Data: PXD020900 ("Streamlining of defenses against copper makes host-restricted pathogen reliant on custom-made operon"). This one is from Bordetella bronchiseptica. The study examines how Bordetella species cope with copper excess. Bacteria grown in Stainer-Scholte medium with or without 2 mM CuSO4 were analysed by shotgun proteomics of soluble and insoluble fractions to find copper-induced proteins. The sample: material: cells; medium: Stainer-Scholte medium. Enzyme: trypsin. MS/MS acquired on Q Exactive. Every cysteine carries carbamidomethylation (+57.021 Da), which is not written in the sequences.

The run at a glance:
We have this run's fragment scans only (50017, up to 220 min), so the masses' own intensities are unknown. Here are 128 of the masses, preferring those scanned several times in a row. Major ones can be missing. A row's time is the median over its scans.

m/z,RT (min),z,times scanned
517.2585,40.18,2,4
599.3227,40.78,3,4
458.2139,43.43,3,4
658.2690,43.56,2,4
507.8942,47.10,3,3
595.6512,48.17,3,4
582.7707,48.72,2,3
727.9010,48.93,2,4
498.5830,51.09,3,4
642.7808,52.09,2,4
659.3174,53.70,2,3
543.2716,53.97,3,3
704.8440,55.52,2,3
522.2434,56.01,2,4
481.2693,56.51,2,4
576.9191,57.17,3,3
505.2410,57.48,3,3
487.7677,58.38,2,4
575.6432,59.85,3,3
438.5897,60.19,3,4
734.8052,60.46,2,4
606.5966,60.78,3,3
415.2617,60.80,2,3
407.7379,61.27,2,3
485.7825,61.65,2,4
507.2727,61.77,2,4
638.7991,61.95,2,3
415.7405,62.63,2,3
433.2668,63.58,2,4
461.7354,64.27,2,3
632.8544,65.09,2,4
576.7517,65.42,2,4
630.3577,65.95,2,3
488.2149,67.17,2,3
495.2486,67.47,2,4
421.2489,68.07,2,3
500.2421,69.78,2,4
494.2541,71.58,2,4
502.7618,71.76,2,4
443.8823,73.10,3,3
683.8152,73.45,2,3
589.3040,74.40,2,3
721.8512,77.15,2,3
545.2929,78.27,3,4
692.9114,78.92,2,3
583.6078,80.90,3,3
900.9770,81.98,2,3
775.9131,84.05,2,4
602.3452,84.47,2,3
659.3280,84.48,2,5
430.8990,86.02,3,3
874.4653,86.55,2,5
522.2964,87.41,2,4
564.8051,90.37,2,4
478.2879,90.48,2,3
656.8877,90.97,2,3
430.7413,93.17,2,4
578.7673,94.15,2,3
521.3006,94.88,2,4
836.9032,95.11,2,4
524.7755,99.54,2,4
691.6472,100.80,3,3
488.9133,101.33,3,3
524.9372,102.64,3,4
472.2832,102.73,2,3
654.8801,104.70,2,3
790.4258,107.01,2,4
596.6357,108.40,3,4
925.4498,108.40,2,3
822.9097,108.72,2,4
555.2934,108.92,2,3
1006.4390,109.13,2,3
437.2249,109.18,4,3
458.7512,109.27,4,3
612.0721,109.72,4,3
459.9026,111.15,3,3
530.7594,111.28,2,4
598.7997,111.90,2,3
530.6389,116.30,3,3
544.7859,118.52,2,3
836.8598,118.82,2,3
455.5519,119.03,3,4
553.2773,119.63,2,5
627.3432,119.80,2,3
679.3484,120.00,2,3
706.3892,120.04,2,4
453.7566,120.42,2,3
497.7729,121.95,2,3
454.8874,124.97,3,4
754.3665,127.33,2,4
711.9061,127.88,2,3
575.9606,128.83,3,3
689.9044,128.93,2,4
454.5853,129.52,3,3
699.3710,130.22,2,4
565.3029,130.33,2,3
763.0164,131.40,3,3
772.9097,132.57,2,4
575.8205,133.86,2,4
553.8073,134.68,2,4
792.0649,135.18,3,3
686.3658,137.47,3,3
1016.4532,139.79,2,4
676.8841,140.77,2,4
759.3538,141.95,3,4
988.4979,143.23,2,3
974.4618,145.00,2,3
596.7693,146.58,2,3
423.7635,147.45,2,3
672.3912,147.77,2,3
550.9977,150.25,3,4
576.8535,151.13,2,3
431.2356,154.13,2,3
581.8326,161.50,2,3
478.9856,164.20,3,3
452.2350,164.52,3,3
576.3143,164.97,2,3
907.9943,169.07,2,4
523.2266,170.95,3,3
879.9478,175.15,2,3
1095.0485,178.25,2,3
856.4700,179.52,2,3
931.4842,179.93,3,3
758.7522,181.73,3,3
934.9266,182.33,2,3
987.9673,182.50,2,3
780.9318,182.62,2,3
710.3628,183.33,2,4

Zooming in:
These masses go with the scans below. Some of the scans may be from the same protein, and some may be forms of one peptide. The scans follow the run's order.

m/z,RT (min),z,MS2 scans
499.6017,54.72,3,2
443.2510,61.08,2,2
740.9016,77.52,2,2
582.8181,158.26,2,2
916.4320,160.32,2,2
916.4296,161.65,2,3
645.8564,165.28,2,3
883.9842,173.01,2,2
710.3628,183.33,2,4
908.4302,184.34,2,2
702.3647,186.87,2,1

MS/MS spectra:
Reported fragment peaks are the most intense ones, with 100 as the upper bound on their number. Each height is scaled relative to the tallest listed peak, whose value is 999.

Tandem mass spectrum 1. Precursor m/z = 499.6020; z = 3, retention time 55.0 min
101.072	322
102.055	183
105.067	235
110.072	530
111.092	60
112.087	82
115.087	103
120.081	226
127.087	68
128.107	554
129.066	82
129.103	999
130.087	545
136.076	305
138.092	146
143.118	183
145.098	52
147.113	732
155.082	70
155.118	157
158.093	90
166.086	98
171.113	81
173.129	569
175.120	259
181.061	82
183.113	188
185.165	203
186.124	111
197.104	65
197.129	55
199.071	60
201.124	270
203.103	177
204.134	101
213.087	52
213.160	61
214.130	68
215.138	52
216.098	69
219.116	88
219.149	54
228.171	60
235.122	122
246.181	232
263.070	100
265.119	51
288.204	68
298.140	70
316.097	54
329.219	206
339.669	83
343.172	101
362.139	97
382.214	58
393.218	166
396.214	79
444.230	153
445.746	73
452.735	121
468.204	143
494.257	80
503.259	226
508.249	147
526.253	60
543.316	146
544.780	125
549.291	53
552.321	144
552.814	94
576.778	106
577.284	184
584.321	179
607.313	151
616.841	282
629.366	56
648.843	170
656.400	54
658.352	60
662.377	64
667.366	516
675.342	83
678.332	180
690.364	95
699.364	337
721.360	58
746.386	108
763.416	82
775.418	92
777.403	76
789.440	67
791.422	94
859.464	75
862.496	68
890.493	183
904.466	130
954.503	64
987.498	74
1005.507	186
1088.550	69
Sequence: VTEGRPHIVDM(+15.99)VK
ID confidence: firm
Competing matches: none in contention
Peaks accounted for: [(147.11, "y1"), (246.18, "y2"), (393.22, "y3"), (508.25, "y4"), (607.31, "y5"), (954.50, "y8"), (584.32, "y10^2"), (648.84, "y11^2"), (699.36, "y12^2"), (201.12, "b2"), (777.40, "b7"), (890.49, "b8"), (445.75, "b8^2"), (129.10, "y1-H2O"), (130.09, "y1-NH3"), (228.17, "y2-H2O"), (329.22, "y3-CH4SO"), (543.32, "y5-CH4SO"), (656.40, "y6-CH4SO"), (552.32, "y10-CH4SO^2"), (616.84, "y11-CH4SO^2"), (667.37, "y12-CH4SO^2"), (690.36, "y12-H2O^2"), (183.11, "b2-H2O"), (173.13, "a2"), (862.50, "a8"), (343.17, "int. EGR"), (362.14, "int. VDM(+15.99)"), (102.06, "Imm-E"), (110.07, "Imm-H"), (112.09, "Imm-R-NH3")]

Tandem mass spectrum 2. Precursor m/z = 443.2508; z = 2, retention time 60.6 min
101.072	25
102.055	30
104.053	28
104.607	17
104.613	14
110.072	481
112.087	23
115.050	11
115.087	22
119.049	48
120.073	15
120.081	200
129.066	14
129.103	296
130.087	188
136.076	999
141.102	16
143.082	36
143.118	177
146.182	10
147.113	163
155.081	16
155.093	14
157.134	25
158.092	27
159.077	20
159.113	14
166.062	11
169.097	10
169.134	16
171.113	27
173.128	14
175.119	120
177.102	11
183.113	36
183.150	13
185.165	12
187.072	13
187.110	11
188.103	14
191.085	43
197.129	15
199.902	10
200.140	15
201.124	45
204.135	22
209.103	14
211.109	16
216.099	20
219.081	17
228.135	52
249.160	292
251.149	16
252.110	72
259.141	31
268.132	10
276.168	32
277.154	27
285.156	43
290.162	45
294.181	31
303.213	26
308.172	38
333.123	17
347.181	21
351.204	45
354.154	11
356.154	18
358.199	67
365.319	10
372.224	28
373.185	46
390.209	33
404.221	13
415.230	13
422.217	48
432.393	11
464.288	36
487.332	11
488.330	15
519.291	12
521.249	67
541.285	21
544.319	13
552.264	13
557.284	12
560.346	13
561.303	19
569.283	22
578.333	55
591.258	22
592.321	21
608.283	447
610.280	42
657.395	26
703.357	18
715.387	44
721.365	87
Sequence: GLHNLGFK
ID confidence: firm
Competing matches: none in contention
Peaks accounted for: [(147.11, "y1"), (294.18, "y2"), (351.20, "y3"), (464.29, "y4"), (578.33, "y5"), (715.39, "y6"), (358.20, "y6^2"), (171.11, "b2"), (308.17, "b3"), (422.22, "b4"), (592.32, "b6"), (129.10, "y1-H2O"), (130.09, "y1-NH3"), (277.15, "y2-NH3"), (561.30, "y5-NH3"), (290.16, "b3-H2O"), (143.12, "a2"), (285.16, "int. NLG"), (110.07, "Imm-H"), (120.08, "Imm-F")]
Apparently also in the isolation window: YLSMNTR/2 at m/z 442.72, with y1 175.12, y2 276.17, y3 390.21, y4 521.25, y5 608.28, y6 721.37

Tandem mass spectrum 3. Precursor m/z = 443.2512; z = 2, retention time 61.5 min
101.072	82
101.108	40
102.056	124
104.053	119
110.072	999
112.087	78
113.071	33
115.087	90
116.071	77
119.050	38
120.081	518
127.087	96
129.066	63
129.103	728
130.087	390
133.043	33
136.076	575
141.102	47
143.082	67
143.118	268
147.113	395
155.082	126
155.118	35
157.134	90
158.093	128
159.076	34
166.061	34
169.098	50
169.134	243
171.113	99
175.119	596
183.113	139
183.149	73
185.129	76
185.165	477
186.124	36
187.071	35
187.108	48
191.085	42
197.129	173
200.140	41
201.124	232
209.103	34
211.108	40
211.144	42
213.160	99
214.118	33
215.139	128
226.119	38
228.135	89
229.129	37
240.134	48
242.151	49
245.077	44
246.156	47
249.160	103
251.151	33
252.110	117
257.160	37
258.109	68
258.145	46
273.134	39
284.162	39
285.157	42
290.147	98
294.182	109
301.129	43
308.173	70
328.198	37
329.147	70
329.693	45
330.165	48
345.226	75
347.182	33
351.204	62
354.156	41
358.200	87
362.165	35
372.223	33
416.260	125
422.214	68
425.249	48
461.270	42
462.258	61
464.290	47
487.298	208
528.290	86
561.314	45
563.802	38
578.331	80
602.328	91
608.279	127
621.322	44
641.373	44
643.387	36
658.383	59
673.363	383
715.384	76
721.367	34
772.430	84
Same precursor as scan 2. The peaks in common include scan 2's b4, y1, y2, y3, y4, y5, y6 and y6^2.
Sequence: GLHNLGFK
ID confidence: firm
Competing matches: none in contention
Peaks accounted for: [(147.11, "y1"), (294.18, "y2"), (351.20, "y3"), (464.29, "y4"), (578.33, "y5"), (715.38, "y6"), (358.20, "y6^2"), (171.11, "b2"), (308.17, "b3"), (422.21, "b4"), (129.10, "y1-H2O"), (130.09, "y1-NH3"), (143.12, "a2"), (285.16, "int. NLG"), (101.11, "Imm-K"), (110.07, "Imm-H"), (120.08, "Imm-F")]

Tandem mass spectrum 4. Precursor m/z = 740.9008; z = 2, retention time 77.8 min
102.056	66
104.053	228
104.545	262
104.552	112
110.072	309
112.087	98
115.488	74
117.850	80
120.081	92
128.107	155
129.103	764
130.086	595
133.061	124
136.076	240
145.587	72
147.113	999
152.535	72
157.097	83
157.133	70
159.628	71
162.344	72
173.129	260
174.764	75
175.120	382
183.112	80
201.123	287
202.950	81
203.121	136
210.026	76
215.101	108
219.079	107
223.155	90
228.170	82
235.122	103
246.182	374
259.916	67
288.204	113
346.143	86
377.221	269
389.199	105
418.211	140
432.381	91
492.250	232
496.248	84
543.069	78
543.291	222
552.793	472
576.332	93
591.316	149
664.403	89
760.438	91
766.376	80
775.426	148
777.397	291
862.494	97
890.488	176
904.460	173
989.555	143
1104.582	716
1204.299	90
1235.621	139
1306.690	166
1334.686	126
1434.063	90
Relative to scan 1, the neutral mass is about 16.00 Da lighter. Shared peaks include scan 1's b2, b7, b8, y1 and y2. Moved by the same mass, divided by the ion's charge: that scan's y3 to 377.22, y4 to 492.25, y5 to 591.32, y10^2 to 576.33.
Sequence: VTEGRPHIVDMVK
ID confidence: firm
Competing matches: none in contention
Peaks accounted for: [(147.11, "y1"), (246.18, "y2"), (377.22, "y3"), (492.25, "y4"), (591.32, "y5"), (576.33, "y10^2"), (201.12, "b2"), (543.29, "b5"), (777.40, "b7"), (389.20, "b7^2"), (890.49, "b8"), (989.56, "b9"), (1104.58, "b10"), (552.79, "b10^2"), (1235.62, "b11"), (1334.69, "b12"), (129.10, "y1-H2O"), (130.09, "y1-NH3"), (228.17, "y2-H2O"), (183.11, "b2-H2O"), (173.13, "a2"), (862.49, "a8"), (1306.69, "a12"), (215.10, "int. VD"), (346.14, "int. VDM"), (102.06, "Imm-E"), (104.05, "Imm-M"), (110.07, "Imm-H"), (112.09, "Imm-R-NH3")]

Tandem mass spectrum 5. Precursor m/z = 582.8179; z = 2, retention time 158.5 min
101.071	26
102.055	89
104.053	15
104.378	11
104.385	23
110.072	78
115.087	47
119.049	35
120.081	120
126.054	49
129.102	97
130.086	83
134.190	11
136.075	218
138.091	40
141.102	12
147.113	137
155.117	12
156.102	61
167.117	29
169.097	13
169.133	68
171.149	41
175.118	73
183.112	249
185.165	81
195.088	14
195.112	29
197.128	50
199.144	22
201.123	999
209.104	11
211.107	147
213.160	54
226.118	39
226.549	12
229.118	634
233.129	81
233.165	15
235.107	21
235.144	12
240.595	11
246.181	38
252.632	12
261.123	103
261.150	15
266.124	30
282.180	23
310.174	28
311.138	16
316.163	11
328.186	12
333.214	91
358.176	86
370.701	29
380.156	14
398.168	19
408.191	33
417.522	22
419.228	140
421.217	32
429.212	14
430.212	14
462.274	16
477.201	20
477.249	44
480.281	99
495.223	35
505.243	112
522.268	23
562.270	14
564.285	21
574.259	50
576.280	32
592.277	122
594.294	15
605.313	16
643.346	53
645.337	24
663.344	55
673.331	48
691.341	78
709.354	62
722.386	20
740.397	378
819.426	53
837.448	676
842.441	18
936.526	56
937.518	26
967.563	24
Sequence: EVVPPYFSVK
ID confidence: firm
Competing matches: none in contention
Peaks accounted for: [(147.11, "y1"), (246.18, "y2"), (333.21, "y3"), (480.28, "y4"), (643.35, "y5"), (740.40, "y6"), (370.70, "y6^2"), (837.45, "y7"), (419.23, "y7^2"), (936.53, "y8"), (229.12, "b2"), (328.19, "b3"), (129.10, "y1-H2O"), (130.09, "y1-NH3"), (462.27, "y4-H2O"), (722.39, "y6-H2O"), (211.11, "b2-H2O"), (310.17, "b3-H2O"), (102.06, "a1"), (201.12, "a2"), (167.12, "int. PP-CO"), (169.13, "int. VP-CO"), (171.15, "int. VV-CO"), (195.11, "int. PP"), (197.13, "int. VP"), (199.14, "int. VV"), (233.13, "int. PY-CO"), (235.11, "int. FS"), (261.12, "int. PY"), (311.14, "int. YF"), (358.18, "int. PPY"), (398.17, "int. YFS"), (408.19, "int. PYF"), (495.22, "int. PYFS"), (505.24, "int. PPYF"), (592.28, "int. PPYFS"), (594.29, "int. PYFSV"), (691.34, "int. PPYFSV"), (120.08, "Imm-F"), (136.08, "Imm-Y")]

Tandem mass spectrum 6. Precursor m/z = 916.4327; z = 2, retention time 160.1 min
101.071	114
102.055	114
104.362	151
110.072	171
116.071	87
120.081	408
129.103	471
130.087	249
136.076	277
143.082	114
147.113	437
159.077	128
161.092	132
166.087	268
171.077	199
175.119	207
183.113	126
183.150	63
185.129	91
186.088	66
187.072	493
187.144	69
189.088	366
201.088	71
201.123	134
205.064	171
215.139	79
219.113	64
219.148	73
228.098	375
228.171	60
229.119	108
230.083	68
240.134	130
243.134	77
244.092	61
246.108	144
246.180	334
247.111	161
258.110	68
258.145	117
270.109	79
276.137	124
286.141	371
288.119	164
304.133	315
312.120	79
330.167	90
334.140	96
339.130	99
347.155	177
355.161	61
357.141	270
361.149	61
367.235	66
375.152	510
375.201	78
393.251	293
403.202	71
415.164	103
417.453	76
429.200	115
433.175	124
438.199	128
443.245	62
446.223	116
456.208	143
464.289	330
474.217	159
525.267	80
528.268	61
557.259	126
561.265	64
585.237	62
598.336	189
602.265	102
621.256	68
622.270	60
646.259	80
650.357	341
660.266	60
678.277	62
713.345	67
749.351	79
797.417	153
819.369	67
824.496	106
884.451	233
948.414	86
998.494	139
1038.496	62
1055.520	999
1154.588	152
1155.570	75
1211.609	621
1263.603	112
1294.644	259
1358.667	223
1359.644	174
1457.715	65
Sequence: STGEVM(+15.99)GVGNSFGEAFVK
ID confidence: firm
Competing matches: none in contention
Peaks accounted for: [(147.11, "y1"), (246.18, "y2"), (393.25, "y3"), (464.29, "y4"), (650.36, "y6"), (797.42, "y7"), (884.45, "y8"), (998.49, "y9"), (1055.52, "y10"), (528.27, "y10^2"), (1154.59, "y11"), (1211.61, "y12"), (1457.72, "y14"), (189.09, "b2"), (246.11, "b3"), (375.15, "b4"), (474.22, "b5"), (621.26, "b6"), (678.28, "b7"), (948.41, "b10"), (129.10, "y1-H2O"), (130.09, "y1-NH3"), (228.17, "y2-H2O"), (1038.50, "y10-NH3"), (1294.64, "y13-CH4SO"), (171.08, "b2-H2O"), (228.10, "b3-H2O"), (357.14, "b4-H2O"), (456.21, "b5-H2O"), (557.26, "b6-CH4SO"), (660.27, "b7-H2O"), (713.35, "b8-CH4SO"), (161.09, "a2"), (347.16, "a4"), (446.22, "a5"), (159.08, "int. TG"), (187.07, "int. GE"), (201.09, "int. EA"), (201.12, "int. EV-CO"), (205.06, "int. M(+15.99)G"), (219.11, "int. AF"), (229.12, "int. EV"), (247.11, "int. VM(+15.99)"), (258.11, "int. GEA"), (270.11, "int. TGE-H2O"), (286.14, "int. GEV"), (288.12, "int. TGE"), (304.13, "int. VM(+15.99)G"), (334.14, "int. FGE"), (403.20, "int. VM(+15.99)GV"), (433.18, "int. GEVM(+15.99)"), (102.06, "Imm-E"), (120.08, "Imm-F")]

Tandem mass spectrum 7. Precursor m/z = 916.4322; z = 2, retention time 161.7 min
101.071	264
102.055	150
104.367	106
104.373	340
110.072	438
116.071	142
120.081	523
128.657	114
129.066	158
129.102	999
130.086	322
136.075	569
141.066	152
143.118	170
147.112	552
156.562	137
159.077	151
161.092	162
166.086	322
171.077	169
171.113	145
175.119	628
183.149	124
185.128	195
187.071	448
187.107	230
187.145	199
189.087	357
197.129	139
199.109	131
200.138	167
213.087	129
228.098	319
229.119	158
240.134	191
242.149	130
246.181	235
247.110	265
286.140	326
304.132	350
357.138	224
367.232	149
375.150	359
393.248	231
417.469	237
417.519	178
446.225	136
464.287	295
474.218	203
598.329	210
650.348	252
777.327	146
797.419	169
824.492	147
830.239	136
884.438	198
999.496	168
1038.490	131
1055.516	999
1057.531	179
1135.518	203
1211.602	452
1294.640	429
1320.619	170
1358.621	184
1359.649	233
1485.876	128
The same precursor as scan 6, but 2 min later. The peaks in common include scan 6's y1, y2, y3, y4, y6, y7, y10 and y12.
Sequence: STGEVM(+15.99)GVGNSFGEAFVK
ID confidence: firm
Competing matches: none in contention
Peaks accounted for: [(147.11, "y1"), (246.18, "y2"), (393.25, "y3"), (464.29, "y4"), (650.35, "y6"), (797.42, "y7"), (1055.52, "y10"), (1211.60, "y12"), (189.09, "b2"), (375.15, "b4"), (474.22, "b5"), (129.10, "y1-H2O"), (130.09, "y1-NH3"), (1038.49, "y10-NH3"), (1294.64, "y13-CH4SO"), (171.08, "b2-H2O"), (228.10, "b3-H2O"), (357.14, "b4-H2O"), (161.09, "a2"), (446.23, "a5"), (286.14, "int. GEV"), (304.13, "int. VM(+15.99)G"), (102.06, "Imm-E"), (120.08, "Imm-F")]

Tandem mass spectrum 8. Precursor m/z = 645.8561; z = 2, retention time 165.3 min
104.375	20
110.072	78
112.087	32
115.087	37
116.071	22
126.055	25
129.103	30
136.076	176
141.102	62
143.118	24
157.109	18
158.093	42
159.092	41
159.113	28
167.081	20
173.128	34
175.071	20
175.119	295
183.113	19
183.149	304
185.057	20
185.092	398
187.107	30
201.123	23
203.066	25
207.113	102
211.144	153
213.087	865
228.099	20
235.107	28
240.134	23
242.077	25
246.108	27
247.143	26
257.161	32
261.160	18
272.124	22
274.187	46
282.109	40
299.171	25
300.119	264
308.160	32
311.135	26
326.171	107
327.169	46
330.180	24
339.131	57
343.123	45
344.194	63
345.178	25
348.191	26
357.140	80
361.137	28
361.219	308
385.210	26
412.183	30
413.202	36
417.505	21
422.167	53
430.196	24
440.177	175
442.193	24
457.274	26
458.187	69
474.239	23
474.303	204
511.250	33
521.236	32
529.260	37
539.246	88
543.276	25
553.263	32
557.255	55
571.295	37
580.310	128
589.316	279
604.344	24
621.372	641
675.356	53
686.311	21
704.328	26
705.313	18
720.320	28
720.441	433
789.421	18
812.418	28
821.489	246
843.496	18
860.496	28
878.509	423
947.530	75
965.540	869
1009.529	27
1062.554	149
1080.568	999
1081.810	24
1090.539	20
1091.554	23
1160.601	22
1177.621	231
Sequence: LPDSGTVFISVR
ID confidence: firm
Competing matches: none in contention
Peaks accounted for: [(175.12, "y1"), (274.19, "y2"), (361.22, "y3"), (474.30, "y4"), (621.37, "y5"), (720.44, "y6"), (821.49, "y7"), (878.51, "y8"), (965.54, "y9"), (1080.57, "y10"), (1177.62, "y11"), (589.32, "y11^2"), (211.14, "b2"), (326.17, "b3"), (413.20, "b4"), (157.11, "y1-H2O"), (158.09, "y1-NH3"), (257.16, "y2-NH3"), (344.19, "y3-NH3"), (457.27, "y4-NH3"), (604.34, "y5-NH3"), (860.50, "y8-H2O"), (947.53, "y9-H2O"), (1062.55, "y10-H2O"), (1160.60, "y11-NH3"), (580.31, "y11-H2O^2"), (308.16, "b3-H2O"), (553.26, "b6-H2O"), (183.15, "a2"), (385.21, "a4"), (159.11, "int. SV-CO"), (173.13, "int. TV-CO"), (175.07, "int. DS-CO"), (183.11, "int. TV-H2O"), (185.06, "int. DS-H2O"), (185.09, "int. PD-CO"), (187.11, "int. SV"), (201.12, "int. TV"), (203.07, "int. DS"), (213.09, "int. PD"), (228.10, "int. SGT-H2O"), (246.11, "int. SGT"), (247.14, "int. VF"), (261.16, "int. FI"), (282.11, "int. PDS-H2O"), (300.12, "int. PDS"), (330.18, "int. TVF-H2O"), (345.18, "int. SGTV"), (348.19, "int. TVF"), (357.14, "int. PDSG"), (361.14, "int. DSGT"), (458.19, "int. PDSGT"), (557.26, "int. PDSGTV"), (112.09, "Imm-R-NH3")]

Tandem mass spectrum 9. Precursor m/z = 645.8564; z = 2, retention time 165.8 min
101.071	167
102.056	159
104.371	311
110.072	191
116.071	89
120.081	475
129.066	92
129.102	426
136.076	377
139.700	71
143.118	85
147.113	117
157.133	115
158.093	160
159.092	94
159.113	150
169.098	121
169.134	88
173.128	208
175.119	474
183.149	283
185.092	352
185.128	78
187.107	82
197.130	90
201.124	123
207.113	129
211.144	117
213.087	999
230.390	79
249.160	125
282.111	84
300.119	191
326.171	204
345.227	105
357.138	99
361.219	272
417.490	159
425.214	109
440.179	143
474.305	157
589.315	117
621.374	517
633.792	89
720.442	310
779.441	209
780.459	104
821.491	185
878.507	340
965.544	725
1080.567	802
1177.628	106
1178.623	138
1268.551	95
The same precursor as scan 8. Recurring here: scan 8's y5, y6, y7, y8, y9, y10, y11 and y11^2.
Sequence: LPDSGTVFISVR
ID confidence: firm
Competing matches: none in contention
Peaks accounted for: [(175.12, "y1"), (361.22, "y3"), (474.31, "y4"), (621.37, "y5"), (720.44, "y6"), (821.49, "y7"), (878.51, "y8"), (965.54, "y9"), (1080.57, "y10"), (1177.63, "y11"), (589.32, "y11^2"), (211.14, "b2"), (326.17, "b3"), (158.09, "y1-NH3"), (183.15, "a2"), (159.11, "int. SV-CO"), (169.10, "int. SV-H2O"), (173.13, "int. TV-CO"), (185.09, "int. PD-CO"), (187.11, "int. SV"), (201.12, "int. TV"), (213.09, "int. PD"), (282.11, "int. PDS-H2O"), (300.12, "int. PDS"), (357.14, "int. PDSG"), (120.08, "Imm-F"), (1178.62, "y11+i")]

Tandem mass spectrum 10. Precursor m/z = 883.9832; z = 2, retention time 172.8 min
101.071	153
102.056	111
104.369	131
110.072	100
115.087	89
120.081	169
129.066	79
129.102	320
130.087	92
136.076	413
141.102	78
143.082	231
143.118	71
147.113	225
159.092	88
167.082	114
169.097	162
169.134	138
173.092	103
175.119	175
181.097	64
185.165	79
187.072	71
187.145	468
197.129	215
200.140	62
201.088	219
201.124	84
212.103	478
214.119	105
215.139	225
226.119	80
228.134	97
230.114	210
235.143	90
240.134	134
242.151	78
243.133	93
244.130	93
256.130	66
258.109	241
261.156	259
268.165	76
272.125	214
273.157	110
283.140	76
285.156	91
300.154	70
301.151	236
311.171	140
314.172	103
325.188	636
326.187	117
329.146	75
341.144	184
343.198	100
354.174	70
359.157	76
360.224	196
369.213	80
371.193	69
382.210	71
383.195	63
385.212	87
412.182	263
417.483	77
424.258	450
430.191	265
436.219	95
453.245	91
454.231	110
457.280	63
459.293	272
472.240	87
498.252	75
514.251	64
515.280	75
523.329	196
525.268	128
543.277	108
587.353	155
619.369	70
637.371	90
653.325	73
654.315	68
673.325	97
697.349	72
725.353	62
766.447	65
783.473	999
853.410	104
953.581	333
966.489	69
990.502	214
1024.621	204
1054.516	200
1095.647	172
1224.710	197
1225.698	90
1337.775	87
Sequence: GTAAEIEAAGIPVQVVNK
ID confidence: firm
Competing matches: none in contention
Peaks accounted for: [(147.11, "y1"), (261.16, "y2"), (360.22, "y3"), (459.29, "y4"), (587.35, "y5"), (783.47, "y7"), (953.58, "y9"), (1024.62, "y10"), (1095.65, "y11"), (1224.71, "y12"), (1337.78, "y13"), (230.11, "b3"), (301.15, "b4"), (430.19, "b5"), (543.28, "b6"), (129.10, "y1-H2O"), (130.09, "y1-NH3"), (244.13, "y2-NH3"), (343.20, "y3-NH3"), (766.45, "y7-NH3"), (212.10, "b3-H2O"), (283.14, "b4-H2O"), (412.18, "b5-H2O"), (525.27, "b6-H2O"), (654.32, "b7-H2O"), (725.35, "b8-H2O"), (853.41, "b10-H2O"), (966.49, "b11-H2O"), (273.16, "a4"), (515.28, "a6"), (242.15, "int. AGI"), (268.17, "int. GIP"), (272.13, "int. AAE"), (314.17, "int. AEI"), (325.19, "int. PVQ"), (329.15, "int. EAAG"), (385.21, "int. AAEI"), (424.26, "int. PVQV"), (637.37, "int. PVQVVN"), (101.07, "Imm-Q"), (102.06, "Imm-E")]

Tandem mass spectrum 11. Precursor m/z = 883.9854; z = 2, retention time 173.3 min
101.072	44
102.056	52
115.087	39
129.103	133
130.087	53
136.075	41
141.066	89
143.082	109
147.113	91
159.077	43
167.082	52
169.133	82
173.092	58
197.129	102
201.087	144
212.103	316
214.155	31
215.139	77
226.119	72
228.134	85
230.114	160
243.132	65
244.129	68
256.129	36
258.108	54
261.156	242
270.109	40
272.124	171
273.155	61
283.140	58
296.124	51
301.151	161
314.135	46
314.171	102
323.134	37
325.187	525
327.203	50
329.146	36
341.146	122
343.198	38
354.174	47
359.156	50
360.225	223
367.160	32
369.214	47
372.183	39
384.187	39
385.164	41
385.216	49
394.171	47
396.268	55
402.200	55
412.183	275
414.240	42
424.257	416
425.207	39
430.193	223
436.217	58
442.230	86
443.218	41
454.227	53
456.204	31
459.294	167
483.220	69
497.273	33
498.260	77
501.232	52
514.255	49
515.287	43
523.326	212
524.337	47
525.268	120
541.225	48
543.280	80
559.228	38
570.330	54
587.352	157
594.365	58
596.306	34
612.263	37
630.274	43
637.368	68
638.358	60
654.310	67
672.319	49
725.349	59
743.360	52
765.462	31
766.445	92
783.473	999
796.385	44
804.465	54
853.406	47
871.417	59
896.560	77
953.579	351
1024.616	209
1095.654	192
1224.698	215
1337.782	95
Same precursor as scan 10. Recurring here: that scan's y4, y5, y7, y9, y10, y11, y12 and y13.
Sequence: GTAAEIEAAGIPVQVVNK
ID confidence: firm
Competing matches: none in contention
Peaks accounted for: [(147.11, "y1"), (261.16, "y2"), (360.23, "y3"), (459.29, "y4"), (587.35, "y5"), (783.47, "y7"), (896.56, "y8"), (953.58, "y9"), (1024.62, "y10"), (1095.65, "y11"), (1224.70, "y12"), (1337.78, "y13"), (159.08, "b2"), (230.11, "b3"), (301.15, "b4"), (430.19, "b5"), (543.28, "b6"), (672.32, "b7"), (743.36, "b8"), (871.42, "b10"), (129.10, "y1-H2O"), (130.09, "y1-NH3"), (244.13, "y2-NH3"), (343.20, "y3-NH3"), (570.33, "y5-NH3"), (766.45, "y7-NH3"), (141.07, "b2-H2O"), (212.10, "b3-H2O"), (283.14, "b4-H2O"), (412.18, "b5-H2O"), (525.27, "b6-H2O"), (654.31, "b7-H2O"), (725.35, "b8-H2O"), (796.39, "b9-H2O"), (853.41, "b10-H2O"), (273.16, "a4"), (402.20, "a5"), (515.29, "a6"), (115.09, "int. AA-CO"), (143.08, "int. AA"), (169.13, "int. PV-CO"), (173.09, "int. TA"), (197.13, "int. PV"), (201.09, "int. AE"), (215.14, "int. EI-CO"), (228.13, "int. VQ"), (243.13, "int. EI"), (272.12, "int. AAE"), (314.17, "int. AEI"), (325.19, "int. PVQ"), (327.20, "int. VQV"), (329.15, "int. EAAG"), (424.26, "int. PVQV"), (443.22, "int. AEIE"), (523.33, "int. PVQVV"), (637.37, "int. PVQVVN"), (101.07, "Imm-Q"), (102.06, "Imm-E")]

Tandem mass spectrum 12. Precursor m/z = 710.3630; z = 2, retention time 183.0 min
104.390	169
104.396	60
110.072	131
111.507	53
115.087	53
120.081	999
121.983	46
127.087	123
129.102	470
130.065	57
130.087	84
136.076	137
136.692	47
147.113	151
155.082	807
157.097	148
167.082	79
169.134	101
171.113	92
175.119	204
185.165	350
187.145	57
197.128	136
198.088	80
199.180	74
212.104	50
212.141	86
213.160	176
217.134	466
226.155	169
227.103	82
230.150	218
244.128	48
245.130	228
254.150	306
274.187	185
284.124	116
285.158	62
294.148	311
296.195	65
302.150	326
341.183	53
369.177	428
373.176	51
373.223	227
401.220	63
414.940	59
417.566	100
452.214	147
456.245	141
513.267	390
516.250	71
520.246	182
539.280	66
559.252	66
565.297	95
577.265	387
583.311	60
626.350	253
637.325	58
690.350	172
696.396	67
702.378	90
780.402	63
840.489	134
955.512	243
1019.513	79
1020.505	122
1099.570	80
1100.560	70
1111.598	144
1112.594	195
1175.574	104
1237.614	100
Sequence: FPGVDTILGPEM(+15.99)K
ID confidence: firm
Competing matches: none in contention
Peaks accounted for: [(147.11, "y1"), (294.15, "y2"), (520.25, "y4"), (577.27, "y5"), (690.35, "y6"), (1019.51, "y9"), (245.13, "b2"), (302.15, "b3"), (401.22, "b4"), (516.25, "b5"), (129.10, "y1-H2O"), (130.09, "y1-NH3"), (230.15, "y2-CH4SO"), (456.25, "y4-CH4SO"), (513.27, "y5-CH4SO"), (559.25, "y5-H2O"), (626.35, "y6-CH4SO"), (840.49, "y8-CH4SO"), (955.51, "y9-CH4SO"), (1100.56, "y10-H2O"), (1111.60, "y11-CH4SO"), (217.13, "a2"), (373.22, "a4"), (254.15, "int. PGV"), (284.12, "int. GPE"), (369.18, "int. PGVD"), (583.31, "int. PGVDTI"), (120.08, "Imm-F"), (1112.59, "y11-CH4SO+i")]

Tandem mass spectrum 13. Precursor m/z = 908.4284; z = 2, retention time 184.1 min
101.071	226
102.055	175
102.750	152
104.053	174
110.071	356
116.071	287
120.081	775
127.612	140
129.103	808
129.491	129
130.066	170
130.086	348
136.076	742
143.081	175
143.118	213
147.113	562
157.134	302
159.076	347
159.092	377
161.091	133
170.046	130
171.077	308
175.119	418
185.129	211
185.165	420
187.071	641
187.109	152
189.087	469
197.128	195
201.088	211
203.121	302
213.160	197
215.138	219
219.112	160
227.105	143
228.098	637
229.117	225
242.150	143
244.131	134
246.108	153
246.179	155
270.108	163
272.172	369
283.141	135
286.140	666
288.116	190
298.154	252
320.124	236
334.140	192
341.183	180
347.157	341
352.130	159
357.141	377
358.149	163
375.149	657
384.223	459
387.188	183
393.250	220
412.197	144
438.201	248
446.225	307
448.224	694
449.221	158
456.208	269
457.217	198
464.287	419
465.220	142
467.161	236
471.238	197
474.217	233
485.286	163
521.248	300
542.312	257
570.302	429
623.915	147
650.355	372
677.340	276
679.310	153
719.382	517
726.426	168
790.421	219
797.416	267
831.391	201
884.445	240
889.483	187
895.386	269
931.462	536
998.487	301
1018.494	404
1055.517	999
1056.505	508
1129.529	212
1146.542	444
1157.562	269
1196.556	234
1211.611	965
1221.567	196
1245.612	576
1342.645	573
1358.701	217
Compared with scan 7, this peptide measures about 16.01 Da lighter. Recurring here: that scan's y1, y2, y3, y4, y6, y7, y10 and y12.
Sequence: STGEVMGVGNSFGEAFVK
ID confidence: firm
Competing matches: none in contention
Peaks accounted for: [(147.11, "y1"), (246.18, "y2"), (393.25, "y3"), (464.29, "y4"), (650.36, "y6"), (797.42, "y7"), (884.45, "y8"), (998.49, "y9"), (1055.52, "y10"), (1211.61, "y12"), (1342.65, "y13"), (189.09, "b2"), (246.11, "b3"), (375.15, "b4"), (474.22, "b5"), (129.10, "y1-H2O"), (130.09, "y1-NH3"), (171.08, "b2-H2O"), (228.10, "b3-H2O"), (357.14, "b4-H2O"), (456.21, "b5-H2O"), (161.09, "a2"), (347.16, "a4"), (446.23, "a5"), (270.11, "int. TGE-H2O"), (286.14, "int. GEV"), (288.12, "int. TGE"), (334.14, "int. FGE"), (387.19, "int. TGEV"), (102.06, "Imm-E"), (104.05, "Imm-M"), (120.08, "Imm-F")]
Apparently also in the isolation window: VGGGWLVQSPDAYNVPR/2 at m/z 907.96, with y1 175.12, y2 272.17, b5 457.22, y4 485.29, b6 570.30, y6 719.38, y8 931.46, y9 1018.49, y12 1358.70

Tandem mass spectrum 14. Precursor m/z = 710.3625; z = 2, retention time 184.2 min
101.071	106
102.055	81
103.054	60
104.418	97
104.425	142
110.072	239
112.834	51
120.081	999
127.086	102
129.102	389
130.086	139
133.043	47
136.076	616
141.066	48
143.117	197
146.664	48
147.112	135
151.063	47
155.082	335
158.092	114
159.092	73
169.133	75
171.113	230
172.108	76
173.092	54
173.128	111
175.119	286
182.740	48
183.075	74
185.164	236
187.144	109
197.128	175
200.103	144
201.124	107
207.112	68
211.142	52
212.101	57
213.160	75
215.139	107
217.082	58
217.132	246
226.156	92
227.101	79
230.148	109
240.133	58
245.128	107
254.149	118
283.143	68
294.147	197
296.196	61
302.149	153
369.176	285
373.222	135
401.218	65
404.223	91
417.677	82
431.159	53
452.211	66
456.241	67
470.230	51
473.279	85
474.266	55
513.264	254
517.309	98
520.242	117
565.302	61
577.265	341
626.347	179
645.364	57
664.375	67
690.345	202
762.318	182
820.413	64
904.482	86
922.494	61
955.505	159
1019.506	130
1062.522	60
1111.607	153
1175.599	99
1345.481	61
The same precursor as scan 12. The peaks in common include that scan's b3, b4, y1, y2, y4, y5, y6 and y9.
Sequence: FPGVDTILGPEM(+15.99)K
ID confidence: firm
Competing matches: none in contention
Peaks accounted for: [(147.11, "y1"), (294.15, "y2"), (520.24, "y4"), (577.27, "y5"), (690.35, "y6"), (904.48, "y8"), (1019.51, "y9"), (1175.60, "y11"), (245.13, "b2"), (302.15, "b3"), (401.22, "b4"), (129.10, "y1-H2O"), (130.09, "y1-NH3"), (230.15, "y2-CH4SO"), (456.24, "y4-CH4SO"), (513.26, "y5-CH4SO"), (626.35, "y6-CH4SO"), (955.51, "y9-CH4SO"), (217.13, "a2"), (373.22, "a4"), (254.15, "int. PGV"), (369.18, "int. PGVD"), (431.16, "int. GPEM(+15.99)"), (102.06, "Imm-E"), (120.08, "Imm-F")]

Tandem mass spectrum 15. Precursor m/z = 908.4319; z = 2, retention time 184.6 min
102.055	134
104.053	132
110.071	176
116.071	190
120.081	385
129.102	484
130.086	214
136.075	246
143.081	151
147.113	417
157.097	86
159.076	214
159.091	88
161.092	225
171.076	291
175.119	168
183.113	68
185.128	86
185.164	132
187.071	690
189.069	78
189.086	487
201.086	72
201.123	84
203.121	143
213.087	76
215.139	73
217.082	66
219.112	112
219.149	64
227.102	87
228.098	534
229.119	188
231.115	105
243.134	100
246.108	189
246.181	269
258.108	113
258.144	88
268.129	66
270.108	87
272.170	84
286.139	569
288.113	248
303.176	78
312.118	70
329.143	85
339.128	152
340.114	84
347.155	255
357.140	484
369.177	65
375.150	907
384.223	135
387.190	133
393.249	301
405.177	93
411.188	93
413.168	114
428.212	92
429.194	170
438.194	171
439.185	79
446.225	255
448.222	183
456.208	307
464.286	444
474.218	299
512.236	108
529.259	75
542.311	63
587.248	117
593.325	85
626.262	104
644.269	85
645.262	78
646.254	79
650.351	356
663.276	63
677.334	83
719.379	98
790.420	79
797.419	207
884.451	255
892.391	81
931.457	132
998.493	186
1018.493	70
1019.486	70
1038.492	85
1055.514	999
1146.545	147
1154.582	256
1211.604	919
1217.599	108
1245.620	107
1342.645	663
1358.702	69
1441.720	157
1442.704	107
Same precursor as scan 13. Recurring here: scan 13's y4, y6, y7, y8, y9, y10, y12 and y13.
Sequence: STGEVMGVGNSFGEAFVK
ID confidence: firm
Competing matches: none in contention
Peaks accounted for: [(147.11, "y1"), (246.18, "y2"), (393.25, "y3"), (464.29, "y4"), (593.33, "y5"), (650.35, "y6"), (797.42, "y7"), (884.45, "y8"), (998.49, "y9"), (1055.51, "y10"), (1154.58, "y11"), (1211.60, "y12"), (1342.65, "y13"), (1441.72, "y14"), (189.09, "b2"), (246.11, "b3"), (375.15, "b4"), (474.22, "b5"), (129.10, "y1-H2O"), (130.09, "y1-NH3"), (1038.49, "y10-NH3"), (171.08, "b2-H2O"), (228.10, "b3-H2O"), (357.14, "b4-H2O"), (456.21, "b5-H2O"), (587.25, "b6-H2O"), (644.27, "b7-H2O"), (161.09, "a2"), (347.16, "a4"), (446.23, "a5"), (157.10, "int. GV"), (159.08, "int. TG"), (187.07, "int. GE"), (189.07, "int. MG"), (201.09, "int. EA"), (201.12, "int. EV-CO"), (203.12, "int. VM-CO"), (219.11, "int. AF"), (229.12, "int. EV"), (231.12, "int. VM"), (258.11, "int. GEA"), (268.13, "int. GEV-H2O"), (286.14, "int. GEV"), (405.18, "int. FGEA"), (102.06, "Imm-E"), (104.05, "Imm-M"), (120.08, "Imm-F")]

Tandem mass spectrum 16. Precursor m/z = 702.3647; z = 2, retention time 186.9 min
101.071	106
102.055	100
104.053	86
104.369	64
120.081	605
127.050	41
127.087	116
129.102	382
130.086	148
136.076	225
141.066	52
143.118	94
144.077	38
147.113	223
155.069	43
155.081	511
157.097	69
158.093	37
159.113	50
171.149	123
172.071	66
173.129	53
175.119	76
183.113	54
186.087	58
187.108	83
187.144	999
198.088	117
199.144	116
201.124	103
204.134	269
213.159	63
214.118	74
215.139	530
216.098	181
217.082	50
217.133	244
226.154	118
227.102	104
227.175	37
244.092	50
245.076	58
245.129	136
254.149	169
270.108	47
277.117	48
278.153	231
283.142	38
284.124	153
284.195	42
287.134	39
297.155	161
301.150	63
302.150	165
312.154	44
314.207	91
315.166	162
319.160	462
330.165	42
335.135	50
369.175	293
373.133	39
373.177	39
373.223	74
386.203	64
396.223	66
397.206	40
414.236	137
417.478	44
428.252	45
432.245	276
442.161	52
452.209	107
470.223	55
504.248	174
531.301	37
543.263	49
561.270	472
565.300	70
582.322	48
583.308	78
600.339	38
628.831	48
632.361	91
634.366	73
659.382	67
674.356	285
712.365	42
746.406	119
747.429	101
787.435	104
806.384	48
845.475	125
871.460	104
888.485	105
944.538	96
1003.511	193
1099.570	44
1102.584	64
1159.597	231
Compared with scan 14, the neutral mass is about 16.00 Da lighter. The peaks in common include scan 14's b2, b3 and y1. Moved by the same mass: scan 14's y2 to 278.15, y4 to 504.25, y5 to 561.27, y6 to 674.36, y8 to 888.49.
Sequence: FPGVDTILGPEMK
ID confidence: firm
Competing matches: none in contention
Peaks accounted for: [(147.11, "y1"), (278.15, "y2"), (504.25, "y4"), (561.27, "y5"), (674.36, "y6"), (787.44, "y7"), (888.49, "y8"), (1003.51, "y9"), (1102.58, "y10"), (1159.60, "y11"), (628.83, "y12^2"), (245.13, "b2"), (302.15, "b3"), (129.10, "y1-H2O"), (130.09, "y1-NH3"), (543.26, "y5-H2O"), (871.46, "y8-NH3"), (712.37, "b7-H2O"), (217.13, "a2"), (254.15, "int. PGV"), (284.12, "int. GPE"), (284.20, "int. ILG"), (312.15, "int. DTI-H2O"), (330.17, "int. DTI"), (369.18, "int. PGVD"), (397.21, "int. LGPE"), (470.22, "int. PGVDT"), (583.31, "int. PGVDTI"), (102.06, "Imm-E"), (104.05, "Imm-M"), (120.08, "Imm-F")]

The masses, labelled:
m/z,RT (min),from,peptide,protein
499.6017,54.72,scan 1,VTEGRPHIVDM(+15.99)VK,carB
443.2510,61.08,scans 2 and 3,GLHNLGFK,carB
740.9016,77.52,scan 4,VTEGRPHIVDMVK,carB
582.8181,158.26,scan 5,EVVPPYFSVK,carB
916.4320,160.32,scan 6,STGEVM(+15.99)GVGNSFGEAFVK,carB
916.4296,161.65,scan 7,STGEVM(+15.99)GVGNSFGEAFVK,carB
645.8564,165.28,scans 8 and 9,LPDSGTVFISVR,carB
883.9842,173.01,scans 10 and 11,GTAAEIEAAGIPVQVVNK,carB
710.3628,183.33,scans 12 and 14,FPGVDTILGPEM(+15.99)K,carB
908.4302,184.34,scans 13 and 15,STGEVMGVGNSFGEAFVK,carB
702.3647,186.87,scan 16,FPGVDTILGPEMK,carB

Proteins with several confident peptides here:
- Scans 1, 2, 3, 4, 5, 6, 7, 8, 9, 10, 11, 12, 13, 14, 15 and 16: 7 peptides of Carbamoyl phosphate synthase large chain (carB, A0ABR4R870). These scans cover residues 883-892, 901-931, 940-951, 964-971 and 977-1007 of its 1080 residues.